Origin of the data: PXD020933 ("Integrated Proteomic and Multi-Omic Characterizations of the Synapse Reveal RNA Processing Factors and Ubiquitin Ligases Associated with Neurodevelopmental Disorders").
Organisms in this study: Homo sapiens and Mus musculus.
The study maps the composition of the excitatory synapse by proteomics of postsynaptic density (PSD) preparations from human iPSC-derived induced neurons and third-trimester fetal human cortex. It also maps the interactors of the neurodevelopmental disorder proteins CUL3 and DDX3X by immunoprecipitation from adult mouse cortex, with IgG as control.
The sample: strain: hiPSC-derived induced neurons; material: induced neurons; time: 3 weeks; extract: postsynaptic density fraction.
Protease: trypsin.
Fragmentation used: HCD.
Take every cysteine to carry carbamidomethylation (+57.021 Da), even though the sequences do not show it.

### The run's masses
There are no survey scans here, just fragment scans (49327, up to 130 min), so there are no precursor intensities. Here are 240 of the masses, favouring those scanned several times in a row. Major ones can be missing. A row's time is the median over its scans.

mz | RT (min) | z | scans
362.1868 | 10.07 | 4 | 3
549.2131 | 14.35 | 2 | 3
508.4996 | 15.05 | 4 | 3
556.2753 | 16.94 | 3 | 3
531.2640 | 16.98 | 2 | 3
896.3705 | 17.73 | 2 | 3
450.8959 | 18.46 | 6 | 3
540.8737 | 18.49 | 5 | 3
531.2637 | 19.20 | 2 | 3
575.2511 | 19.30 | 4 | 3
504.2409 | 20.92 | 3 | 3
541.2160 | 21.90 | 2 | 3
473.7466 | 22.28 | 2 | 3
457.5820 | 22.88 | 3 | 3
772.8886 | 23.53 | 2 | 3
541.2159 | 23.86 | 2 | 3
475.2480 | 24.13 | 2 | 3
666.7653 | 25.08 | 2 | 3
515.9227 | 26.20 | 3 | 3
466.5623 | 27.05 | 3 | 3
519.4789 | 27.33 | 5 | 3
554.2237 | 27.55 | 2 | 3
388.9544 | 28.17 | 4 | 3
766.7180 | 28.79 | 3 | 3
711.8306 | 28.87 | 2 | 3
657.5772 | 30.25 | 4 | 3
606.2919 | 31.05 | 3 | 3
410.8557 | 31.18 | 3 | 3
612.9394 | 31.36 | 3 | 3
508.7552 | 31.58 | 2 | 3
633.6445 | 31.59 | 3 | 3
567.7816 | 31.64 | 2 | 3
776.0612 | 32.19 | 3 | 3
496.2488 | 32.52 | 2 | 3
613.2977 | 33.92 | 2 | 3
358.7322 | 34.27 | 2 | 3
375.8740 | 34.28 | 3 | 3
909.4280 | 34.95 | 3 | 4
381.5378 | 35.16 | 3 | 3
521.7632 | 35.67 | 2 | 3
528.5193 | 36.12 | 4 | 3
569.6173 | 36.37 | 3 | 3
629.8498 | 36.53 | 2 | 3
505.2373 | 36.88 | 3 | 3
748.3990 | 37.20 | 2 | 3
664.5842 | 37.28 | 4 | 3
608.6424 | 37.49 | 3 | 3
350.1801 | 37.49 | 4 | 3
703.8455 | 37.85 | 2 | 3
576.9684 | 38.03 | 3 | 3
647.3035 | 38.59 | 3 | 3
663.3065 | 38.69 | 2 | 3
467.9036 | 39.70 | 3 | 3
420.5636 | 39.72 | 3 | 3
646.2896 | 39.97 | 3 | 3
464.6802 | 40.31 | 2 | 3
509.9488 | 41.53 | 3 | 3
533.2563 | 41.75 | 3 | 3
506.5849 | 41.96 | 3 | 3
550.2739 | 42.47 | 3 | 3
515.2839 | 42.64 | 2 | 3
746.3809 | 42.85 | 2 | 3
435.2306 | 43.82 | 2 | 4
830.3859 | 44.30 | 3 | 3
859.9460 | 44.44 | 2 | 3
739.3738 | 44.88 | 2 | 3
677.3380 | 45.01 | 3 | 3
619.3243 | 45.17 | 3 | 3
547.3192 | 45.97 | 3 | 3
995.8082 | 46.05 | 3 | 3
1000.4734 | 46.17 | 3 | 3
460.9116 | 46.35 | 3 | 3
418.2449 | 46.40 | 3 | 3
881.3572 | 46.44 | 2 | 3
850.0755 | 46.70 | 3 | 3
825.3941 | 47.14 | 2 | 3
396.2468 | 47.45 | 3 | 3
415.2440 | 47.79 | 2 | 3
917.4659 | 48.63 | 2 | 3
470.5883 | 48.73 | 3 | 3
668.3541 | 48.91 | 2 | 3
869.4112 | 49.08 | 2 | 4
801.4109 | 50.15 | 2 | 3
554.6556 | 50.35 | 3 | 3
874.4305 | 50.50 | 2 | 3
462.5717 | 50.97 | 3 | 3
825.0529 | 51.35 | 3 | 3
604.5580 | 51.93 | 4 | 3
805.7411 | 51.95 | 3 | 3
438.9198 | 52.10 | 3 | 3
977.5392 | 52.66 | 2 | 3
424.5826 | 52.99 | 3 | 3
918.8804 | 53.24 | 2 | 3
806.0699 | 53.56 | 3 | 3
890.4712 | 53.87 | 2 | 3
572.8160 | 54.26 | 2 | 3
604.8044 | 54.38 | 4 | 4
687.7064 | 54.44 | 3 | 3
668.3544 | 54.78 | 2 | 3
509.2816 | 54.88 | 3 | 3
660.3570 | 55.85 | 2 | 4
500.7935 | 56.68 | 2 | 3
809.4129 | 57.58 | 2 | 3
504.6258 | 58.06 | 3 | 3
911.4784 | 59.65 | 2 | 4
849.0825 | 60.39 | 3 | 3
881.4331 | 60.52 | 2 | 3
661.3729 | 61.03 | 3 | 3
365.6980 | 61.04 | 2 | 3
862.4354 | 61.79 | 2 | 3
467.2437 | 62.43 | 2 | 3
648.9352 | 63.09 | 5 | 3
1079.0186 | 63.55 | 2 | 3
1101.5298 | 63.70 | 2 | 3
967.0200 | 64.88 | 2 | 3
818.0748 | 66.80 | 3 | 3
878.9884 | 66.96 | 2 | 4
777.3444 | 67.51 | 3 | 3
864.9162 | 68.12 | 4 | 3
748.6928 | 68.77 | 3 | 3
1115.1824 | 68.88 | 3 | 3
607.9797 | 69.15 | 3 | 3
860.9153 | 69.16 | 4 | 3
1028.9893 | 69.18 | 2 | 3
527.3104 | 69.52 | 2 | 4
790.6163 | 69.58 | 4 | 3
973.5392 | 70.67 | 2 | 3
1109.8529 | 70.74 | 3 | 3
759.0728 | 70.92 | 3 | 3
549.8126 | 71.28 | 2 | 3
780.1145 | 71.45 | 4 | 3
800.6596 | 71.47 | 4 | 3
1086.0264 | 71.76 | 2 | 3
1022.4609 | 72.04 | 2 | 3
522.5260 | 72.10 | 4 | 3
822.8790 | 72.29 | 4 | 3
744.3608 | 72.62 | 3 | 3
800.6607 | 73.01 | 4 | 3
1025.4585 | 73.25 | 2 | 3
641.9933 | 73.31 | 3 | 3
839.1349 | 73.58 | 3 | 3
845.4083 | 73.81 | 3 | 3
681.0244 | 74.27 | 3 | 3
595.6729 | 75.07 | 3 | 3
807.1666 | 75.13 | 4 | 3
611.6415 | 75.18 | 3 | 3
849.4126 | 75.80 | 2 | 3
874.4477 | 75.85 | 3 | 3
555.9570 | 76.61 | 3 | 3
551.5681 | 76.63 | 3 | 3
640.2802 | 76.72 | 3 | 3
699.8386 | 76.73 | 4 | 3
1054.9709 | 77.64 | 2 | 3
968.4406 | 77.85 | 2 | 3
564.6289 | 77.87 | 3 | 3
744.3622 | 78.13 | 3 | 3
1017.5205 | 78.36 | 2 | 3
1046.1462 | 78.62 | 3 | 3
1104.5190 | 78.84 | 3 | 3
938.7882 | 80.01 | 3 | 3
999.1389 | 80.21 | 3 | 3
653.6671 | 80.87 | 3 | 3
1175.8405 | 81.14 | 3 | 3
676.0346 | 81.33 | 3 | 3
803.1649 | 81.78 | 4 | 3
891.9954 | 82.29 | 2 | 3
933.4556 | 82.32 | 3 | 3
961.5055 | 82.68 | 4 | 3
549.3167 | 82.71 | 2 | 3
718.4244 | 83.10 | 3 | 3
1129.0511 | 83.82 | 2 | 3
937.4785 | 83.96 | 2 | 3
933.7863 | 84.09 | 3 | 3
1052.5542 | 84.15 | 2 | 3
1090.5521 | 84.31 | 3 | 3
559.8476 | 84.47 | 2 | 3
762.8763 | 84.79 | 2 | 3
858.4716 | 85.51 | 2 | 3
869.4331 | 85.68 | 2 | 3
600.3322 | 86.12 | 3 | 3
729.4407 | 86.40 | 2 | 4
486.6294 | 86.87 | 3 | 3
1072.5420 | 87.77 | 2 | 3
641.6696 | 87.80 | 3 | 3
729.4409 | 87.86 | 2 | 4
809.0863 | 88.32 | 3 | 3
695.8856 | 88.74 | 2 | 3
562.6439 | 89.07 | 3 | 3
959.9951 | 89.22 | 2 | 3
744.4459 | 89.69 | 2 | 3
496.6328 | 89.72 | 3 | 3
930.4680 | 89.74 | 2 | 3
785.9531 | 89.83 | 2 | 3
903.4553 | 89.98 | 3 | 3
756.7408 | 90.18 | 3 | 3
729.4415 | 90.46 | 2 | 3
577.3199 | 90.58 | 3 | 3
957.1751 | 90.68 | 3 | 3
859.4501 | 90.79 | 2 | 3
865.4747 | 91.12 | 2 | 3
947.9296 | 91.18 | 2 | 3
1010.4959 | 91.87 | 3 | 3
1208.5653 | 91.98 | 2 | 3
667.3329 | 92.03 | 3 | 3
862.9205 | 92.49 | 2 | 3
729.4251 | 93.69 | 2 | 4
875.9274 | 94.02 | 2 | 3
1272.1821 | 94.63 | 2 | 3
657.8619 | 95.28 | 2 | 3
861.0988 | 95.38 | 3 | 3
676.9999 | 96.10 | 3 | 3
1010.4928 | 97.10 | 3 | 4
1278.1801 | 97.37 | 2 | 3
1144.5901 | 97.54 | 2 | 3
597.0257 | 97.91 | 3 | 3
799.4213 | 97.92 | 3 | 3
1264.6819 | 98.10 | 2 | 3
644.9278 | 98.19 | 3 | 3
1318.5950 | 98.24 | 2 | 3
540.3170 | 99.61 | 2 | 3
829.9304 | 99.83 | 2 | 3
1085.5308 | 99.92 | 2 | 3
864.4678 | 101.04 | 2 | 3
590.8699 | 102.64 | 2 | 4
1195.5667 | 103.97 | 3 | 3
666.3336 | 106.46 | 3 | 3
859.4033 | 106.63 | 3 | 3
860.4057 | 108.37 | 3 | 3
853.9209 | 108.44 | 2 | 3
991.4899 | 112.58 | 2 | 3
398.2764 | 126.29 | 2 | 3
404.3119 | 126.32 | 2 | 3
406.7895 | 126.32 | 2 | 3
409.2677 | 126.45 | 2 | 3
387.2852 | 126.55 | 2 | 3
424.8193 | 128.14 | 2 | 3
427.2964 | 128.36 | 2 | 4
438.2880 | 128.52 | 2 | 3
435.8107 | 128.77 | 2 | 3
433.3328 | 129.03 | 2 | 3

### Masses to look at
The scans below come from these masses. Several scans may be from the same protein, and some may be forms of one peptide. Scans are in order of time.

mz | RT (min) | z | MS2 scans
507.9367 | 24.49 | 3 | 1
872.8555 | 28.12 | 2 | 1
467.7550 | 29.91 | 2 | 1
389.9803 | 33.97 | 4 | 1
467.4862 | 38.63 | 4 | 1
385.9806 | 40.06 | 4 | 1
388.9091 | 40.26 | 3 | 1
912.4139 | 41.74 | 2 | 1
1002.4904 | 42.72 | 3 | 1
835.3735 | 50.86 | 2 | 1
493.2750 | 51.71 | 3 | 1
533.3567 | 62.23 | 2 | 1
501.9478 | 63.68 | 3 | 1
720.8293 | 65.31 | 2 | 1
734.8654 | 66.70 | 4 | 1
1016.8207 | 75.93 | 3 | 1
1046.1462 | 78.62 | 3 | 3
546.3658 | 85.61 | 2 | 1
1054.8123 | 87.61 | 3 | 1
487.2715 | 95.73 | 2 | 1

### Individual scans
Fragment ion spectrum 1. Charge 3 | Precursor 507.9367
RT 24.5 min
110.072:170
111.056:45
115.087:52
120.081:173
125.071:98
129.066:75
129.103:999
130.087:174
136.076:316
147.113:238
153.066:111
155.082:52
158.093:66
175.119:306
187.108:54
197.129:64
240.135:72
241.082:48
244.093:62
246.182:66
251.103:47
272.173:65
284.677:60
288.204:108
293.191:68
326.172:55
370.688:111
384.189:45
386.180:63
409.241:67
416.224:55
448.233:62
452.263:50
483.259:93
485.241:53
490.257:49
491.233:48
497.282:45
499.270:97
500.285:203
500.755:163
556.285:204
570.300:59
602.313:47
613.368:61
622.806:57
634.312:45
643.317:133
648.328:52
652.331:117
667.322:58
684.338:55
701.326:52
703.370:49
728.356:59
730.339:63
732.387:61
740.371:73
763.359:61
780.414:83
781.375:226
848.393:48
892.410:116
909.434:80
Peak labels: y1-H2O 129.103, imm. Y 136.076, y1 147.113, y6 781.375, b5 500.285, y1-NH3 130.087, y5 652.331, y7-NH3 892.410, b5-NH3 483.259, y7 909.434, y3 409.241, y2 246.182, b6 613.368, y6-H2O 763.359
Possible peptides:
  VKGTNIQENEYVK - near certain
Protein: Protein pelota homolog (PELO, Q9BRX2)

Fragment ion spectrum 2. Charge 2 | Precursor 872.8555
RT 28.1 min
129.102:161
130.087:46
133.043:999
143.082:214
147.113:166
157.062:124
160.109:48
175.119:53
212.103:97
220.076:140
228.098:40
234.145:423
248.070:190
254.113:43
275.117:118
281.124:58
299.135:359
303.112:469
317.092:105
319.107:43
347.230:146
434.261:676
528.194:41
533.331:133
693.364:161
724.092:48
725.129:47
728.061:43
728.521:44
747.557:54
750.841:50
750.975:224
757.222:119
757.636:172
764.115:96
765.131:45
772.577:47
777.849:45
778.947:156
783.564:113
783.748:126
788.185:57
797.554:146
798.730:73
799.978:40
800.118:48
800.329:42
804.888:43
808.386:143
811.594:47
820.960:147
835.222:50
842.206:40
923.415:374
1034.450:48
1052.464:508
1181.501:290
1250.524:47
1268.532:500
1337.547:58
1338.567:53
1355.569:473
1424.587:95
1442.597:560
Peak labels: imm. C(cam) 133.043, y4 434.261, y13 1442.597, y9 1052.464, y11 1268.532, y12 1355.569, b3 303.112, y2 234.145, y8 923.415, y10 1181.501, b2 143.082, internal-CS 248.070, y1 147.113, y1-H2O 129.102, y6 693.364, y3 347.230, y7 808.386, internal-CS-CO 220.076, y5 533.331, a3 275.117, y13-H2O 1424.587, y12-H2O 1337.547, y9-H2O 1034.450, y11-H2O 1250.524, y1-NH3 130.087, internal-ACS 319.107
Possible peptides:
  AACSSSEEDDCVSLSK - near certain
Protein: Mitochondrial fission regulator 1-like (MTFR1L, Q9H019)

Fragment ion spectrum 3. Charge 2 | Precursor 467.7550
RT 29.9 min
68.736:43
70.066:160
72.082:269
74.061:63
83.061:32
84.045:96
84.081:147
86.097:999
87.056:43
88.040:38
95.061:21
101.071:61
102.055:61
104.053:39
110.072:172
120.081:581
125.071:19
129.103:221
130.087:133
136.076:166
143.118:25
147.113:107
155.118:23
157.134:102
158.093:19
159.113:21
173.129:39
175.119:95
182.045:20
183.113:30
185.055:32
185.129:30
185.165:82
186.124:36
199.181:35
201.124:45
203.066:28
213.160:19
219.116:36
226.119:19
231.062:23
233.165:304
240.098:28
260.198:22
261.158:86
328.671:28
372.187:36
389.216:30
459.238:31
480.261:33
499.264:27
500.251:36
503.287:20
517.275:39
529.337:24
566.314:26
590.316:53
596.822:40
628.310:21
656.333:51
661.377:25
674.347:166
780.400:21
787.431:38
Peak labels: imm. L/I 86.097, y1-H2O 129.103, b8 674.347, imm. K-NH3 84.081, y1-NH3 130.087, y1 147.113, y3 261.158, y7 590.316, b8-H2O 656.333, y2-H2O 186.124, prec-NH3^2 459.238, b8-H2O^2 328.671, y6 503.287
Possible peptides:
  SGSLSGGKGGK - likely
  STRSENIK - long shot
More than one sequence is compatible with the scan.
Protein: Roundabout guidance receptor 2 (Robo2, A0AAQ4VMV1, Mus musculus), if the peptide is right

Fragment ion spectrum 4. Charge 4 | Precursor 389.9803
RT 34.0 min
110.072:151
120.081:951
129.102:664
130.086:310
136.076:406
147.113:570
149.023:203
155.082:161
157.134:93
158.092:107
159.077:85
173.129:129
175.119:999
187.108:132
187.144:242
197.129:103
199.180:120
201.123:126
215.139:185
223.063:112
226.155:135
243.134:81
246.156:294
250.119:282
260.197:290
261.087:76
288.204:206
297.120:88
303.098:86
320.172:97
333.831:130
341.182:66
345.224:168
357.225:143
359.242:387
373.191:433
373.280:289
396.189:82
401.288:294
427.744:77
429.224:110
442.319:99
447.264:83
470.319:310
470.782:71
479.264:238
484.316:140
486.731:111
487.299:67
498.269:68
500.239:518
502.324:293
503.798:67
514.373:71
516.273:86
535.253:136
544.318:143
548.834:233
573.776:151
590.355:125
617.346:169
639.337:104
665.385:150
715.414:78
Peak labels: y1 175.119, b2-NH3^2 120.081, internal-M(ox)PK 373.191, y3 359.242, y2 246.156, b8^2 479.264, b5 617.346, b3 357.225, y1-NH3 158.092, y6 715.414, y8^2 470.782, y4 487.299, internal-PKD 341.182
Possible peptides:
  RVTIM(ox)PKDIQLAR - near certain
Protein: Histone H3.3 (H3-3A, P84243) (or a close relative)

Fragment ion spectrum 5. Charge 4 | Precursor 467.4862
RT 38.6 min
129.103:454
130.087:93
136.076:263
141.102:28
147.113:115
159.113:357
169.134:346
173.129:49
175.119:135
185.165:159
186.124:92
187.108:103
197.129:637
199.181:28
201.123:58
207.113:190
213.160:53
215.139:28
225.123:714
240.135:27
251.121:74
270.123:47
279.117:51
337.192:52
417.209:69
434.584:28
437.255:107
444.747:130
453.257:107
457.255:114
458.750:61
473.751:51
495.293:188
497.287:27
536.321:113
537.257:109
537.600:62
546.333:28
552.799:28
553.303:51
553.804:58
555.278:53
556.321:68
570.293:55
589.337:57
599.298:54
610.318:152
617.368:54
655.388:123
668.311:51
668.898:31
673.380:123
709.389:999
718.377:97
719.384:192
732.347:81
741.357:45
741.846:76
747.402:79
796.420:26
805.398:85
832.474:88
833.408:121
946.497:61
Peak labels: imm. Y 136.076, y1 175.119, y5 673.380, y6 833.408, y4 536.321, y12^3 537.257, y3 437.255, y12^2 805.398, y11-H2O^2 732.347, y6^2 417.209, y7 946.497, y13^3 570.293, y14^3 599.298, y8^2 555.278, y5^2 337.192, y10-NH3^2 668.311, y7^2 473.751, y11^2 741.357, b3-H2O 240.135
Possible peptides:
  ASVKEQDYLCHVYVR - near certain
Protein: Synaptobrevin homolog YKT6 (YKT6, O15498)

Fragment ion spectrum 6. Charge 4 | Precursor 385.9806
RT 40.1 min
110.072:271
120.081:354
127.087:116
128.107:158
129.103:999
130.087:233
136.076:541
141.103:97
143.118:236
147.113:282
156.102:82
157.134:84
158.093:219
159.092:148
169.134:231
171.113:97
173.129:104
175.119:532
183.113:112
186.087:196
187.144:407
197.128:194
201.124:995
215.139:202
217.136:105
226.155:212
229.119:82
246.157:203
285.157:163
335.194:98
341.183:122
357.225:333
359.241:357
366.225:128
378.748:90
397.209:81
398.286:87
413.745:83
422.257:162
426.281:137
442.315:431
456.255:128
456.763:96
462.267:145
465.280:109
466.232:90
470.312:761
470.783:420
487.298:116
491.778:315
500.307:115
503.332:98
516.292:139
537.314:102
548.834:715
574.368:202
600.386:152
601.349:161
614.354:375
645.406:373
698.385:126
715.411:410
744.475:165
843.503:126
Relative to scan 4, this peptide measures about 16.00 Da lighter. Recurring here: that scan's b3, y1, y2, y3, y4, y6 and y8^2. Shifted by that mass: scan 4's b5 to 601.349.
Peak labels: b4 470.312, y1 175.119, a4 442.315, y8^2 470.783, y6 715.411, y3 359.241, b2-NH3^2 120.081, b3 357.225, y1-NH3 158.093, y2 246.157, y7^2 422.257, b5 601.349, y5 600.386, y12^3 462.267, y7 843.503, y6-NH3 698.385, internal-PKD 341.183, y4 487.298
Possible peptides:
  RVTIMPKDIQLAR - near certain
Protein: Histone H3.3 (H3-3A, P84243) (or a close relative)

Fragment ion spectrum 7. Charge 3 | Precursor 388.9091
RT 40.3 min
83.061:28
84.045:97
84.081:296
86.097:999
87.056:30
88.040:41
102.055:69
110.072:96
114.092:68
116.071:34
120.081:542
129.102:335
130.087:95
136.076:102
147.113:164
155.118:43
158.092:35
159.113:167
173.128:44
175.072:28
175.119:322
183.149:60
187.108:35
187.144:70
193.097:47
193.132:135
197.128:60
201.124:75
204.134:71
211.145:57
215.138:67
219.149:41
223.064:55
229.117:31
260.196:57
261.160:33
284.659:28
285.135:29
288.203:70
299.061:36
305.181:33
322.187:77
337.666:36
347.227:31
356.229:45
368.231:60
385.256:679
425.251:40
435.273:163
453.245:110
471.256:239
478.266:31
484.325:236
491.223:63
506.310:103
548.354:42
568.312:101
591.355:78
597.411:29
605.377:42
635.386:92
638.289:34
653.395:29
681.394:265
Peak labels: imm. L/I 86.097, y3 385.256, b3-H2O^2 120.081, y1 175.119, imm. K-NH3 84.081, b7 681.394, b5 471.256, y4 484.325, y3^2 193.132, b5-H2O 453.245, b6 568.312, y2 288.203, internal-PL-CO 183.149, internal-VP 197.128, y3-NH3 368.231, internal-PL 211.145, b4 356.229, imm. D 88.040, y1-NH3 158.092, a7 653.395, y5 597.411, b6^2 284.659
Possible peptides:
  KAGVDPLVPLR - near certain
Protein: N-acetyl-D-glucosamine kinase (NAGK, Q9UJ70)

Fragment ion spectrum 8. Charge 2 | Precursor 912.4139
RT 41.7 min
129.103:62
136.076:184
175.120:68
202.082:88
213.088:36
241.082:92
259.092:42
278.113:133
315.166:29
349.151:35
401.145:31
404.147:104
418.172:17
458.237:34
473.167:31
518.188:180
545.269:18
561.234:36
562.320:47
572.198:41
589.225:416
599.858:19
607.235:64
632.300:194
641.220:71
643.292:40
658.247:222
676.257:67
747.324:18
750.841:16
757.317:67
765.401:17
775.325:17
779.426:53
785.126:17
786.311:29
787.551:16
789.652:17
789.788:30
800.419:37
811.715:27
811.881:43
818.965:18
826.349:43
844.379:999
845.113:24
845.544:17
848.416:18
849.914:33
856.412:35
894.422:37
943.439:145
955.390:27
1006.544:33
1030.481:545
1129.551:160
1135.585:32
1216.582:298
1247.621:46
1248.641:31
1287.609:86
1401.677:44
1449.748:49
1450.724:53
Peak labels: y8 844.379, y10 1030.481, y12 1216.582, y6 632.300, imm. Y 136.076, y11 1129.551, y9 943.439, internal-YN 278.113, y13 1287.609, y1 175.120, y14 1401.677, internal-PD 213.088, internal-YNA 349.151, y4 458.237, y7 747.324, y5 545.269
Possible peptides:
  MQYNASVSVPDSSGPER - near certain
Protein: Heterogeneous nuclear ribonucleoprotein K (Hnrnpk, H3BLL4, Mus musculus)

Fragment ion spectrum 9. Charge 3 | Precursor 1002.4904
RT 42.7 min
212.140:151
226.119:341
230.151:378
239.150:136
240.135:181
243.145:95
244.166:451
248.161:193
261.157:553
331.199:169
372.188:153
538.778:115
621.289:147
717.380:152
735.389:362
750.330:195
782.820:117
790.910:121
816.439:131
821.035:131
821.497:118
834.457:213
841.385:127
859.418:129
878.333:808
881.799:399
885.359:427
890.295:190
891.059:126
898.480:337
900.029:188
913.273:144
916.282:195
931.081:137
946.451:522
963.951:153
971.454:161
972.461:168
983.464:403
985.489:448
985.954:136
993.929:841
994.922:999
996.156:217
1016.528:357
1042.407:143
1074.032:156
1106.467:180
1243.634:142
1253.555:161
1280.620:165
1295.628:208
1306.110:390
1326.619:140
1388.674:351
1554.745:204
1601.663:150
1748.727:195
Peak labels: b26-H2O^2 1306.110, b2 230.151, y7 735.389, y27^2 1388.674, y8 834.457, y2 248.161, y25^2 1280.620, y21^2 1074.032, y7-H2O 717.380, b2-H2O 212.140, y8-H2O 816.439, b8 859.418, y15^2 790.910
Possible peptides:
  TKSENGLEFTSSGSAN(deam)TETTKVTGSLETK - likely
Protein: Non-selective voltage-gated ion channel VDAC1 (VDAC1, P21796), if the peptide is right

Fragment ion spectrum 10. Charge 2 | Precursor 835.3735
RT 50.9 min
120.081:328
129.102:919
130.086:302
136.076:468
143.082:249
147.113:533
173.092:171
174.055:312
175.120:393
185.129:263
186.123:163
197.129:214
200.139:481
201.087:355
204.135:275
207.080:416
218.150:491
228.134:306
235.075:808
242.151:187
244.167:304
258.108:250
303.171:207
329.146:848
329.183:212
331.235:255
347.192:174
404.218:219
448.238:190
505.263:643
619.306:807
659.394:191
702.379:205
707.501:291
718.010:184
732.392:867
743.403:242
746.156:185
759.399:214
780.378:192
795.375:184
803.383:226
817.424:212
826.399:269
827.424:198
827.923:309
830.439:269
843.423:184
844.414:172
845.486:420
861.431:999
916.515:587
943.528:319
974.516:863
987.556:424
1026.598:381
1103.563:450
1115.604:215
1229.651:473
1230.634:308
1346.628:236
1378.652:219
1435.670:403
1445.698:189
Peak labels: y8 861.431, y1-H2O 129.102, y7 732.392, y9 974.516, b2 235.075, y6 619.306, y5 505.263, y1 147.113, y2 218.150, y2-H2O 200.139, y10 1103.563, a2 207.080, y13 1435.670, y1-NH3 130.086, y12 1378.652, y3-H2O 329.183, y4 448.238, y8-H2O 843.423, y3 347.192
Possible peptides:
  M(ox)SGGW(diox)ELELNGTEAK - very likely
Protein: Complement component 1 Q subcomponent-binding protein, mitochondrial (C1QBP, Q07021)

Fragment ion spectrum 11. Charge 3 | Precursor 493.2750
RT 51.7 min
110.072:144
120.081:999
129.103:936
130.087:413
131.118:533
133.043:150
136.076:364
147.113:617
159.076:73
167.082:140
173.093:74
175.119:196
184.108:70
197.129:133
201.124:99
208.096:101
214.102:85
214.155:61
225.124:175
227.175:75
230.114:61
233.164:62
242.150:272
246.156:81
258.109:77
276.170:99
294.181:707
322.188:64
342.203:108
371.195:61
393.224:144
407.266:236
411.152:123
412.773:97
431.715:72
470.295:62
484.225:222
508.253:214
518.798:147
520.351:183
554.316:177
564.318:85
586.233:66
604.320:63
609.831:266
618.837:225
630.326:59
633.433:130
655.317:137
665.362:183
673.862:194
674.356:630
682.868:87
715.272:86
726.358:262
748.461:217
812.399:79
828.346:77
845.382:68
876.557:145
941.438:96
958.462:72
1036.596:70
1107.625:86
Peak labels: imm. F 120.081, y1-H2O 129.103, y2 294.181, y11-NH3^2 674.356, y1 147.113, y1-NH3 130.087, b2 242.150, y10-H2O^2 609.831, y3 407.266, y10^2 618.837, y6 748.461, y11-H2O^2 673.862, y4 520.351, y9^2 554.316, b2-NH3 225.124, imm. C(cam) 133.043, y8^2 518.798, y7 876.557, y5 633.433, internal-DIL 342.203, y2-H2O 276.170, b8-NH3 941.438, y11^2 682.868, y9 1107.625, internal-QE 258.109, internal-IL 227.175, b8 958.462, y8 1036.596, b7 845.382, internal-KDIL 470.295, a2 214.155, b3 371.195, internal-QE-CO 230.114
Possible peptides:
  LQEACKDILLFK - near certain
Protein: cAMP-dependent protein kinase type II-alpha regulatory subunit (PRKAR2A, P13861) (or a close relative)

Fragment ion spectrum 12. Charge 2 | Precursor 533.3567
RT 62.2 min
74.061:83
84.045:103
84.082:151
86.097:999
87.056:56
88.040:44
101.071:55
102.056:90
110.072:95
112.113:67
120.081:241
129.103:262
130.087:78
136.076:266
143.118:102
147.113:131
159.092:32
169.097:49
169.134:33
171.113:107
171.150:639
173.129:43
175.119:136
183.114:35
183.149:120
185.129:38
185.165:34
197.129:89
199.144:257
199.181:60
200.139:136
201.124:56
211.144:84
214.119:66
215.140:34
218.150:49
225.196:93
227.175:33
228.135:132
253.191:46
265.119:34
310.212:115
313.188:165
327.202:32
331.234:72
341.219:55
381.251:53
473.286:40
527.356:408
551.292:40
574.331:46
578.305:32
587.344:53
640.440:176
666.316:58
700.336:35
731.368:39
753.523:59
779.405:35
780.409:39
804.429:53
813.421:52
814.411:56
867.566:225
Peak labels: imm. L/I 86.097, a2 171.150, y5 527.356, y1-H2O 129.103, b2 199.144, y8 867.566, y6 640.440, b3 313.188, imm. K-NH3 84.082, y2-H2O 200.139, internal-NI 228.135, y1 147.113, internal-IP-CO 183.149, internal-IPV 310.212, internal-PV 197.129, internal-IP 211.144, y1-NH3 130.087, y3 331.234, internal-VN 214.119, internal-II-CO 199.181, y7 753.523, y2-NH3 201.124, imm. N 87.056, internal-NII 341.219, internal-PVIA 381.251, y2 218.150, internal-IA 185.129, internal-PV-CO 169.134, internal-II 227.175, internal-VNI 327.202
Possible peptides:
  VVNIIPVIAK - near certain
Protein: Neuronal-specific septin-3 (SEPTIN3, Q9UH03)

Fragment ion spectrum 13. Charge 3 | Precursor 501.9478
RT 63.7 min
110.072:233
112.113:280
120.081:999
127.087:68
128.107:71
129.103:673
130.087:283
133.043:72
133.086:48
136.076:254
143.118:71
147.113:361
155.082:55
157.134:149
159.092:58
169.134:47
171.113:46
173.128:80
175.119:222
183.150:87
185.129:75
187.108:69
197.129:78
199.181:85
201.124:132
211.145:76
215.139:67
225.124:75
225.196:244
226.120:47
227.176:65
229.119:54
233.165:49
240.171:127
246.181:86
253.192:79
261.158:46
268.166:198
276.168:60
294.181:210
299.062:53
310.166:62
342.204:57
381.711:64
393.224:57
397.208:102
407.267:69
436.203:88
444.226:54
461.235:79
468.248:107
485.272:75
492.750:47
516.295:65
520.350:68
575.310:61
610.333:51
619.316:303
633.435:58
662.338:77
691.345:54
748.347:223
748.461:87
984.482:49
Compared with scan 11, the neutral mass is about 26.02 Da heavier. Recurring here: scan 11's y1, y2, y3, y4, y5 and y6. Shifted by that mass: scan 11's b2 to 268.166, b3 to 397.208, b8 to 984.482.
Peak labels: imm. F 120.081, y1-H2O 129.103, y1 147.113, y1-NH3 130.087, a1 112.113, y2 294.181, b2 268.166, a2 240.171, b4 468.248, b3 397.208, b7^2 436.203, y6 748.461, imm. C(cam) 133.043, y3 407.267, y4 520.350, y2-H2O 276.168, y5 633.435, internal-DIL 342.204, b8 984.482, b8^2 492.750
Possible peptides:
  (+26)-LQEACKDILLFK - very likely
Protein: cAMP-dependent protein kinase type II-alpha regulatory subunit (PRKAR2A, P13861) (or a close relative)

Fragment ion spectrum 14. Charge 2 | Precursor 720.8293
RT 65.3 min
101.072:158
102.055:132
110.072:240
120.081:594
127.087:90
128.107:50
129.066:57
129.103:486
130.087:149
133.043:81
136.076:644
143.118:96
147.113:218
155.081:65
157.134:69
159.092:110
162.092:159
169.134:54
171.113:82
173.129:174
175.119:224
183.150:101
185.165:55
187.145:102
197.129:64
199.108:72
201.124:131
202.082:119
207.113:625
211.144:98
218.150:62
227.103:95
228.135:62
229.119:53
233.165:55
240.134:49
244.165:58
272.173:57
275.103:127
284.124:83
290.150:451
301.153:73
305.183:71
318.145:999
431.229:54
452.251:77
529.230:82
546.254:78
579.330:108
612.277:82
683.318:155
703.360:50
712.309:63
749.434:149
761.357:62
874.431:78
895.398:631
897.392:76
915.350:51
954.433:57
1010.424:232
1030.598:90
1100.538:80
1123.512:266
Peak labels: b2 318.145, imm. Y 136.076, y8 895.398, imm. F 120.081, y1-H2O 129.103, a2 290.150, y10 1123.512, y9 1010.424, y1 147.113, a1 162.092, imm. Q 101.072, y6 683.318, y1-NH3 130.087, y2-NH3 201.124, internal-PDA 284.124, b4-NH3 529.230, y5 612.277, imm. C(cam) 133.043, b4 546.254, y4 452.251, y3 305.183, prec-NH3^2 712.309, y2 218.150, b3 431.229, internal-ID 229.119
Possible peptides:
  (+26)-YQIDPDACFSAK - very likely
Protein: Non-selective voltage-gated ion channel VDAC1 (VDAC1, P21796)

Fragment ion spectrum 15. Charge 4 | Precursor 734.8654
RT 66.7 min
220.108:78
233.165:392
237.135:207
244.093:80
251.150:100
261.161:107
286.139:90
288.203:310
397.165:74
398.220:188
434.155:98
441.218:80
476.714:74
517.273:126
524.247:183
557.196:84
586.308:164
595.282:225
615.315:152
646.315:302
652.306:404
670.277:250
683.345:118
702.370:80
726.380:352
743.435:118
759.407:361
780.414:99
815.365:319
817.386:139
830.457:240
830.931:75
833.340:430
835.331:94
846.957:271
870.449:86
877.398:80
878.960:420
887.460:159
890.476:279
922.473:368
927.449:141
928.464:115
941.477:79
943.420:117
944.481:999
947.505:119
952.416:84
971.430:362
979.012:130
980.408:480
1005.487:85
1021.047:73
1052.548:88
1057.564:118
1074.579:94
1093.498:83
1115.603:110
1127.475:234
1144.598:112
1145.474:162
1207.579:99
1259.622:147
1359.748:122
Peak labels: b7 980.408, b6 833.340, y15^2 878.960, y16^2 922.473, y16-CH4SO^2 890.476, y15-CH4SO^2 846.957, b5 670.277, b2 237.135, y15^3 586.308, y16^3 615.315, y17^2 979.012, y5 683.345, internal-CCL 434.155, internal-SPT 286.139, y18^2 1052.548, y15-NH3^2 870.449, a7 952.416, b4 557.196, b8 1093.498, y3 441.218, b3 397.165
Possible peptides:
  VHCCLYFISPTGHSLRPLDLEFM(ox)K - very likely
Protein: Neuronal-specific septin-3 (SEPTIN3, Q9UH03)
Probable second peptide in the scan: HSAEVAGYQDSIGQLENDLR (3+, m/z 734.69): y2 288.203, y4 517.273, b5 524.247, b6 595.282, y5 646.315, b7 652.306, b8 815.365, y7 887.460, y8 944.481, y9 1057.564, y10 1144.598, y11 1259.622

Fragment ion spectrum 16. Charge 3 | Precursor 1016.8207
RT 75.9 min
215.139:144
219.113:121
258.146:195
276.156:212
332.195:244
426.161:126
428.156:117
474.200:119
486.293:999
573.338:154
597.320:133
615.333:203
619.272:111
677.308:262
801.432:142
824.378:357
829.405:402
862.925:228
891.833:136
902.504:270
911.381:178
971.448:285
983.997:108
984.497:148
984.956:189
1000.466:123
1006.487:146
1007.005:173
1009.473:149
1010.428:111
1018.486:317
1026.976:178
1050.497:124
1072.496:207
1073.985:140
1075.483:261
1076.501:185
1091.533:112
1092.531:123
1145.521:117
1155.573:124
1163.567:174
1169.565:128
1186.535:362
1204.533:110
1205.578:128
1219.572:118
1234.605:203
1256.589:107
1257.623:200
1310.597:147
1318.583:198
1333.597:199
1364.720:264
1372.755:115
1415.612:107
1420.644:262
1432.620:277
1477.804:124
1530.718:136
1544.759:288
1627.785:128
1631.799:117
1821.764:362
Peak labels: y4 486.293, y9-H2O 1186.535, y11 1432.620, b8 902.504, y8 1075.483, y2 276.156, y5 615.333, y10 1318.583, y2-H2O 258.146, b5 573.338, y18^2 1073.985, y5-H2O 597.320, internal-PGFGD 474.200, y9 1204.533, y11-NH3 1415.612
Possible peptides:
  MKLTVIDTPGFGDQINNENCWEPIEK - very likely
Protein: Neuronal-specific septin-3 (SEPTIN3, Q9UH03)

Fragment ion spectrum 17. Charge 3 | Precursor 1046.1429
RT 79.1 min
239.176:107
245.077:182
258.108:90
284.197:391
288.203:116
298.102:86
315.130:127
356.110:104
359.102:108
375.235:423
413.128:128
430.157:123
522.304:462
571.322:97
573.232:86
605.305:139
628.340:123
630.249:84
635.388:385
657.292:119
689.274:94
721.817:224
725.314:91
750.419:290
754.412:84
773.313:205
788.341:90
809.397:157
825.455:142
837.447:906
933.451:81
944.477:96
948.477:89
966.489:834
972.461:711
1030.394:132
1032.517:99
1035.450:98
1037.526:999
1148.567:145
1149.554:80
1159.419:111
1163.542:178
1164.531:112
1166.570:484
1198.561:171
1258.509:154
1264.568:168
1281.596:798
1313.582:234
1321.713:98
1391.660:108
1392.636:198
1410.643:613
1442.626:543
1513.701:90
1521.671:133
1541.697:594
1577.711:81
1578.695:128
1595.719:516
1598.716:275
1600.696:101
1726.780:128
Peak labels: y9 1037.526, y7 837.447, y8 966.489, y11 1281.596, b8 972.461, y12 1410.643, b13 1541.697, b12 1442.626, y14 1595.719, y10 1166.570, y4 522.304, y3 375.235, b3 284.197, y5 635.388, y6 750.419, b14 1598.716, b11 1313.582, b12^2 721.817, y12-H2O 1392.636, internal-ED 245.077, b10 1198.561, y11-NH3 1264.568, b7 809.397, y10-H2O 1148.567, y13-NH3 1521.671, y14-NH3 1578.695, b15 1726.780, internal-GQE 315.130, internal-GQED 430.157, b11^2 657.292, y2 288.203, internal-QE 258.108, a13 1513.701, y8-H2O 948.477, y14-H2O 1577.711
Possible peptides:
  ALVLDCHYPEDEVGQEDEAESDIFSIR - near certain
Protein: Complement component 1 Q subcomponent-binding protein, mitochondrial (C1QBP, Q07021)

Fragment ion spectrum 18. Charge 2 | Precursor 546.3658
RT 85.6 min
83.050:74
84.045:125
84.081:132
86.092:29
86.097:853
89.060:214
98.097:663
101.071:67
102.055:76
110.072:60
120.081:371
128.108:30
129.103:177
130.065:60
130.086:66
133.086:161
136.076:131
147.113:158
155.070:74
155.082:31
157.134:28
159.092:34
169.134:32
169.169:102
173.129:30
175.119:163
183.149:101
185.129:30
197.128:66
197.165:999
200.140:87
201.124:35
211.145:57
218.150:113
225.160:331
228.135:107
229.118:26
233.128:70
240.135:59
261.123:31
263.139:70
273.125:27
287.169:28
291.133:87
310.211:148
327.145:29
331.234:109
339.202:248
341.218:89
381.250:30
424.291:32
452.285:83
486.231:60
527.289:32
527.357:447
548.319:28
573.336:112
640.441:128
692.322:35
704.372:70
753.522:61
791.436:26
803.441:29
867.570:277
Compared with scan 12, the neutral mass is about 26.02 Da heavier. Recurring here: scan 12's y1, y2, y3, y5, y6, y7 and y8. Shifted by that mass: that scan's b2 to 225.160, b3 to 339.202.
Peak labels: a2 197.165, imm. L/I 86.097, a1 98.097, y5 527.357, b2 225.160, y8 867.570, b3 339.202, y1-H2O 129.103, y1 147.113, internal-IPV 310.211, imm. K-NH3 84.081, y6 640.441, y2 218.150, y3 331.234, internal-NI 228.135, internal-IP-CO 183.149, internal-NII 341.218, y2-H2O 200.140, b4 452.285, y1-NH3 130.086, internal-PV 197.128, y7 753.522, internal-IP 211.145, y2-NH3 201.124, a4 424.291, internal-PV-CO 169.134, internal-PVIA 381.250, internal-IA 185.129, internal-IA-CO 157.134
Possible peptides:
  (+26)-VVNIIPVIAK - very likely
Protein: Neuronal-specific septin-3 (SEPTIN3, Q9UH03)

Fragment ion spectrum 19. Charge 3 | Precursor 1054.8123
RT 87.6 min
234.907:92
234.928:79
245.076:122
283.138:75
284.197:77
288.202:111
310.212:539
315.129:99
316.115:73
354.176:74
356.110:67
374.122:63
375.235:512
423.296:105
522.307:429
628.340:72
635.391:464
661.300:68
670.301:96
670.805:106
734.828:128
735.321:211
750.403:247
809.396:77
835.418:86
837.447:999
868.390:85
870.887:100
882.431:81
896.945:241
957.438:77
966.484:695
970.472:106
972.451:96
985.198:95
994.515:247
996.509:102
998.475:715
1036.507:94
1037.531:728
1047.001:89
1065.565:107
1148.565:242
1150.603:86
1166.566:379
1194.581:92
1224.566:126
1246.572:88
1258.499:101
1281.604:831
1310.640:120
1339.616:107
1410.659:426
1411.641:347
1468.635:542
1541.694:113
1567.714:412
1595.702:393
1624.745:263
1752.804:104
Peak labels: y7 837.447, y11 1281.604, y9 1037.531, b8 998.475, y8 966.484, b12 1468.635, b3 310.212, y3 375.235, y5 635.391, y4 522.307, y12 1410.659, b13 1567.714, y14 1595.702, y10 1166.566, b14 1624.745, y6 750.403, y10-H2O 1148.565, b12^2 734.828, b10 1224.566, internal-ED 245.076, y2 288.202, b11 1339.616, b11^2 M+1 670.805, b4 423.296, b15 1752.804, internal-GQE 315.129, b11^2 670.301, b7 835.418, b15-NH3^2 868.390, internal-DEA 316.115, b11-H2O^2 661.300, internal-EDE-H2O 356.110, internal-EDE 374.122
Possible peptides:
  (+26)-ALVLDCHYPEDEVGQEDEAESDIFSIR - toss-up
Protein: Complement component 1 Q subcomponent-binding protein, mitochondrial (C1QBP, Q07021), if the peptide is right

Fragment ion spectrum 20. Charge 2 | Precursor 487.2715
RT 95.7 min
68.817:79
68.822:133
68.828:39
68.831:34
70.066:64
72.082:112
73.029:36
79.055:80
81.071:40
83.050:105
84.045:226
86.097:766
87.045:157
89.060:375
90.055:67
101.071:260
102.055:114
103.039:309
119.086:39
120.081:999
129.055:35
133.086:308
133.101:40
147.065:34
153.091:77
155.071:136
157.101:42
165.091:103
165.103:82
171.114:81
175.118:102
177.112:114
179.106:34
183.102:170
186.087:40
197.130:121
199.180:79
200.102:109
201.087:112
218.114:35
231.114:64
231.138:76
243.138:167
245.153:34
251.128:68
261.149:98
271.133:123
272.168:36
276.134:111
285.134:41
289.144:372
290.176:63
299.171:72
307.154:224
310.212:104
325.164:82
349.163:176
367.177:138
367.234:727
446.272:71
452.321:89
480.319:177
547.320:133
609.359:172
Peak labels: imm. F 120.081, imm. L/I 86.097, b4 367.234, imm. Q 101.071, imm. E-H2O 84.045, b5 480.319, b6 609.359, b2 197.130, imm. E 102.055, y2-NH3 201.087, y2-H2O 200.102, b3 310.212, a5 452.321, y1 90.055, y2 218.114
Possible peptides:
  (+26)-LGLGLEFQA - very likely
Protein: Non-selective voltage-gated ion channel VDAC1 (VDAC1, P21796)

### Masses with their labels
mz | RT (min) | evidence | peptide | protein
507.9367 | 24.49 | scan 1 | VKGTNIQENEYVK | PELO
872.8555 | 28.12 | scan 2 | AACSSSEEDDCVSLSK | MTFR1L
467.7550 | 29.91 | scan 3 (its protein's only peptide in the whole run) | SGSLSGGKGGK (uncertain) | Robo2, if the peptide is right (rests on one peptide)
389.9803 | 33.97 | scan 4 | RVTIM(ox)PKDIQLAR | H3-3A (or a close relative)
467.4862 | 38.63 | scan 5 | ASVKEQDYLCHVYVR | YKT6
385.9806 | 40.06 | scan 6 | RVTIMPKDIQLAR | H3-3A (or a close relative)
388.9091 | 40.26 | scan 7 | KAGVDPLVPLR | NAGK
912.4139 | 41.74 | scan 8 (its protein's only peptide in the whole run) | MQYNASVSVPDSSGPER | Hnrnpk (rests on one peptide)
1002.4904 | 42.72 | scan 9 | TKSENGLEFTSSGSAN(deam)TETTKVTGSLETK (uncertain) | VDAC1, if the peptide is right
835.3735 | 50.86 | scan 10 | M(ox)SGGW(diox)ELELNGTEAK | C1QBP
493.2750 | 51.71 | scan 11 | LQEACKDILLFK | PRKAR2A (or a close relative)
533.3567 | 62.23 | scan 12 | VVNIIPVIAK | SEPTIN3
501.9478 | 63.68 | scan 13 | (+26)-LQEACKDILLFK | PRKAR2A (or a close relative)
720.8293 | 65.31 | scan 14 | (+26)-YQIDPDACFSAK | VDAC1
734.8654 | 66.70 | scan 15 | VHCCLYFISPTGHSLRPLDLEFM(ox)K | SEPTIN3
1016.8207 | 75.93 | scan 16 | MKLTVIDTPGFGDQINNENCWEPIEK | SEPTIN3
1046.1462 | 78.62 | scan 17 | ALVLDCHYPEDEVGQEDEAESDIFSIR | C1QBP
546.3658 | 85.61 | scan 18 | (+26)-VVNIIPVIAK | SEPTIN3
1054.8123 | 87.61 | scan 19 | (+26)-ALVLDCHYPEDEVGQEDEAESDIFSIR (only a guess) | C1QBP, if the peptide is right
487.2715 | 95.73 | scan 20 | (+26)-LGLGLEFQA | VDAC1

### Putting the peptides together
- Scans 10 and 17: 2 peptides of Complement component 1 Q subcomponent-binding protein, mitochondrial (C1QBP, Q07021). These scans cover residues 105-119 and 181-207 of its 282 residues. Scan 19 may belong here too.
- Scans 12, 15, 16 and 18: 3 peptides of Neuronal-specific septin-3 (SEPTIN3, Q9UH03). These scans cover residues 119-144, 171-194 and 199-208 of its 358 residues.
- Scans 14 and 20: 2 peptides of Non-selective voltage-gated ion channel VDAC1 (VDAC1, P21796). These scans cover residues 225-236 and 275-283 of its 283 residues. Scan 9 may belong here too.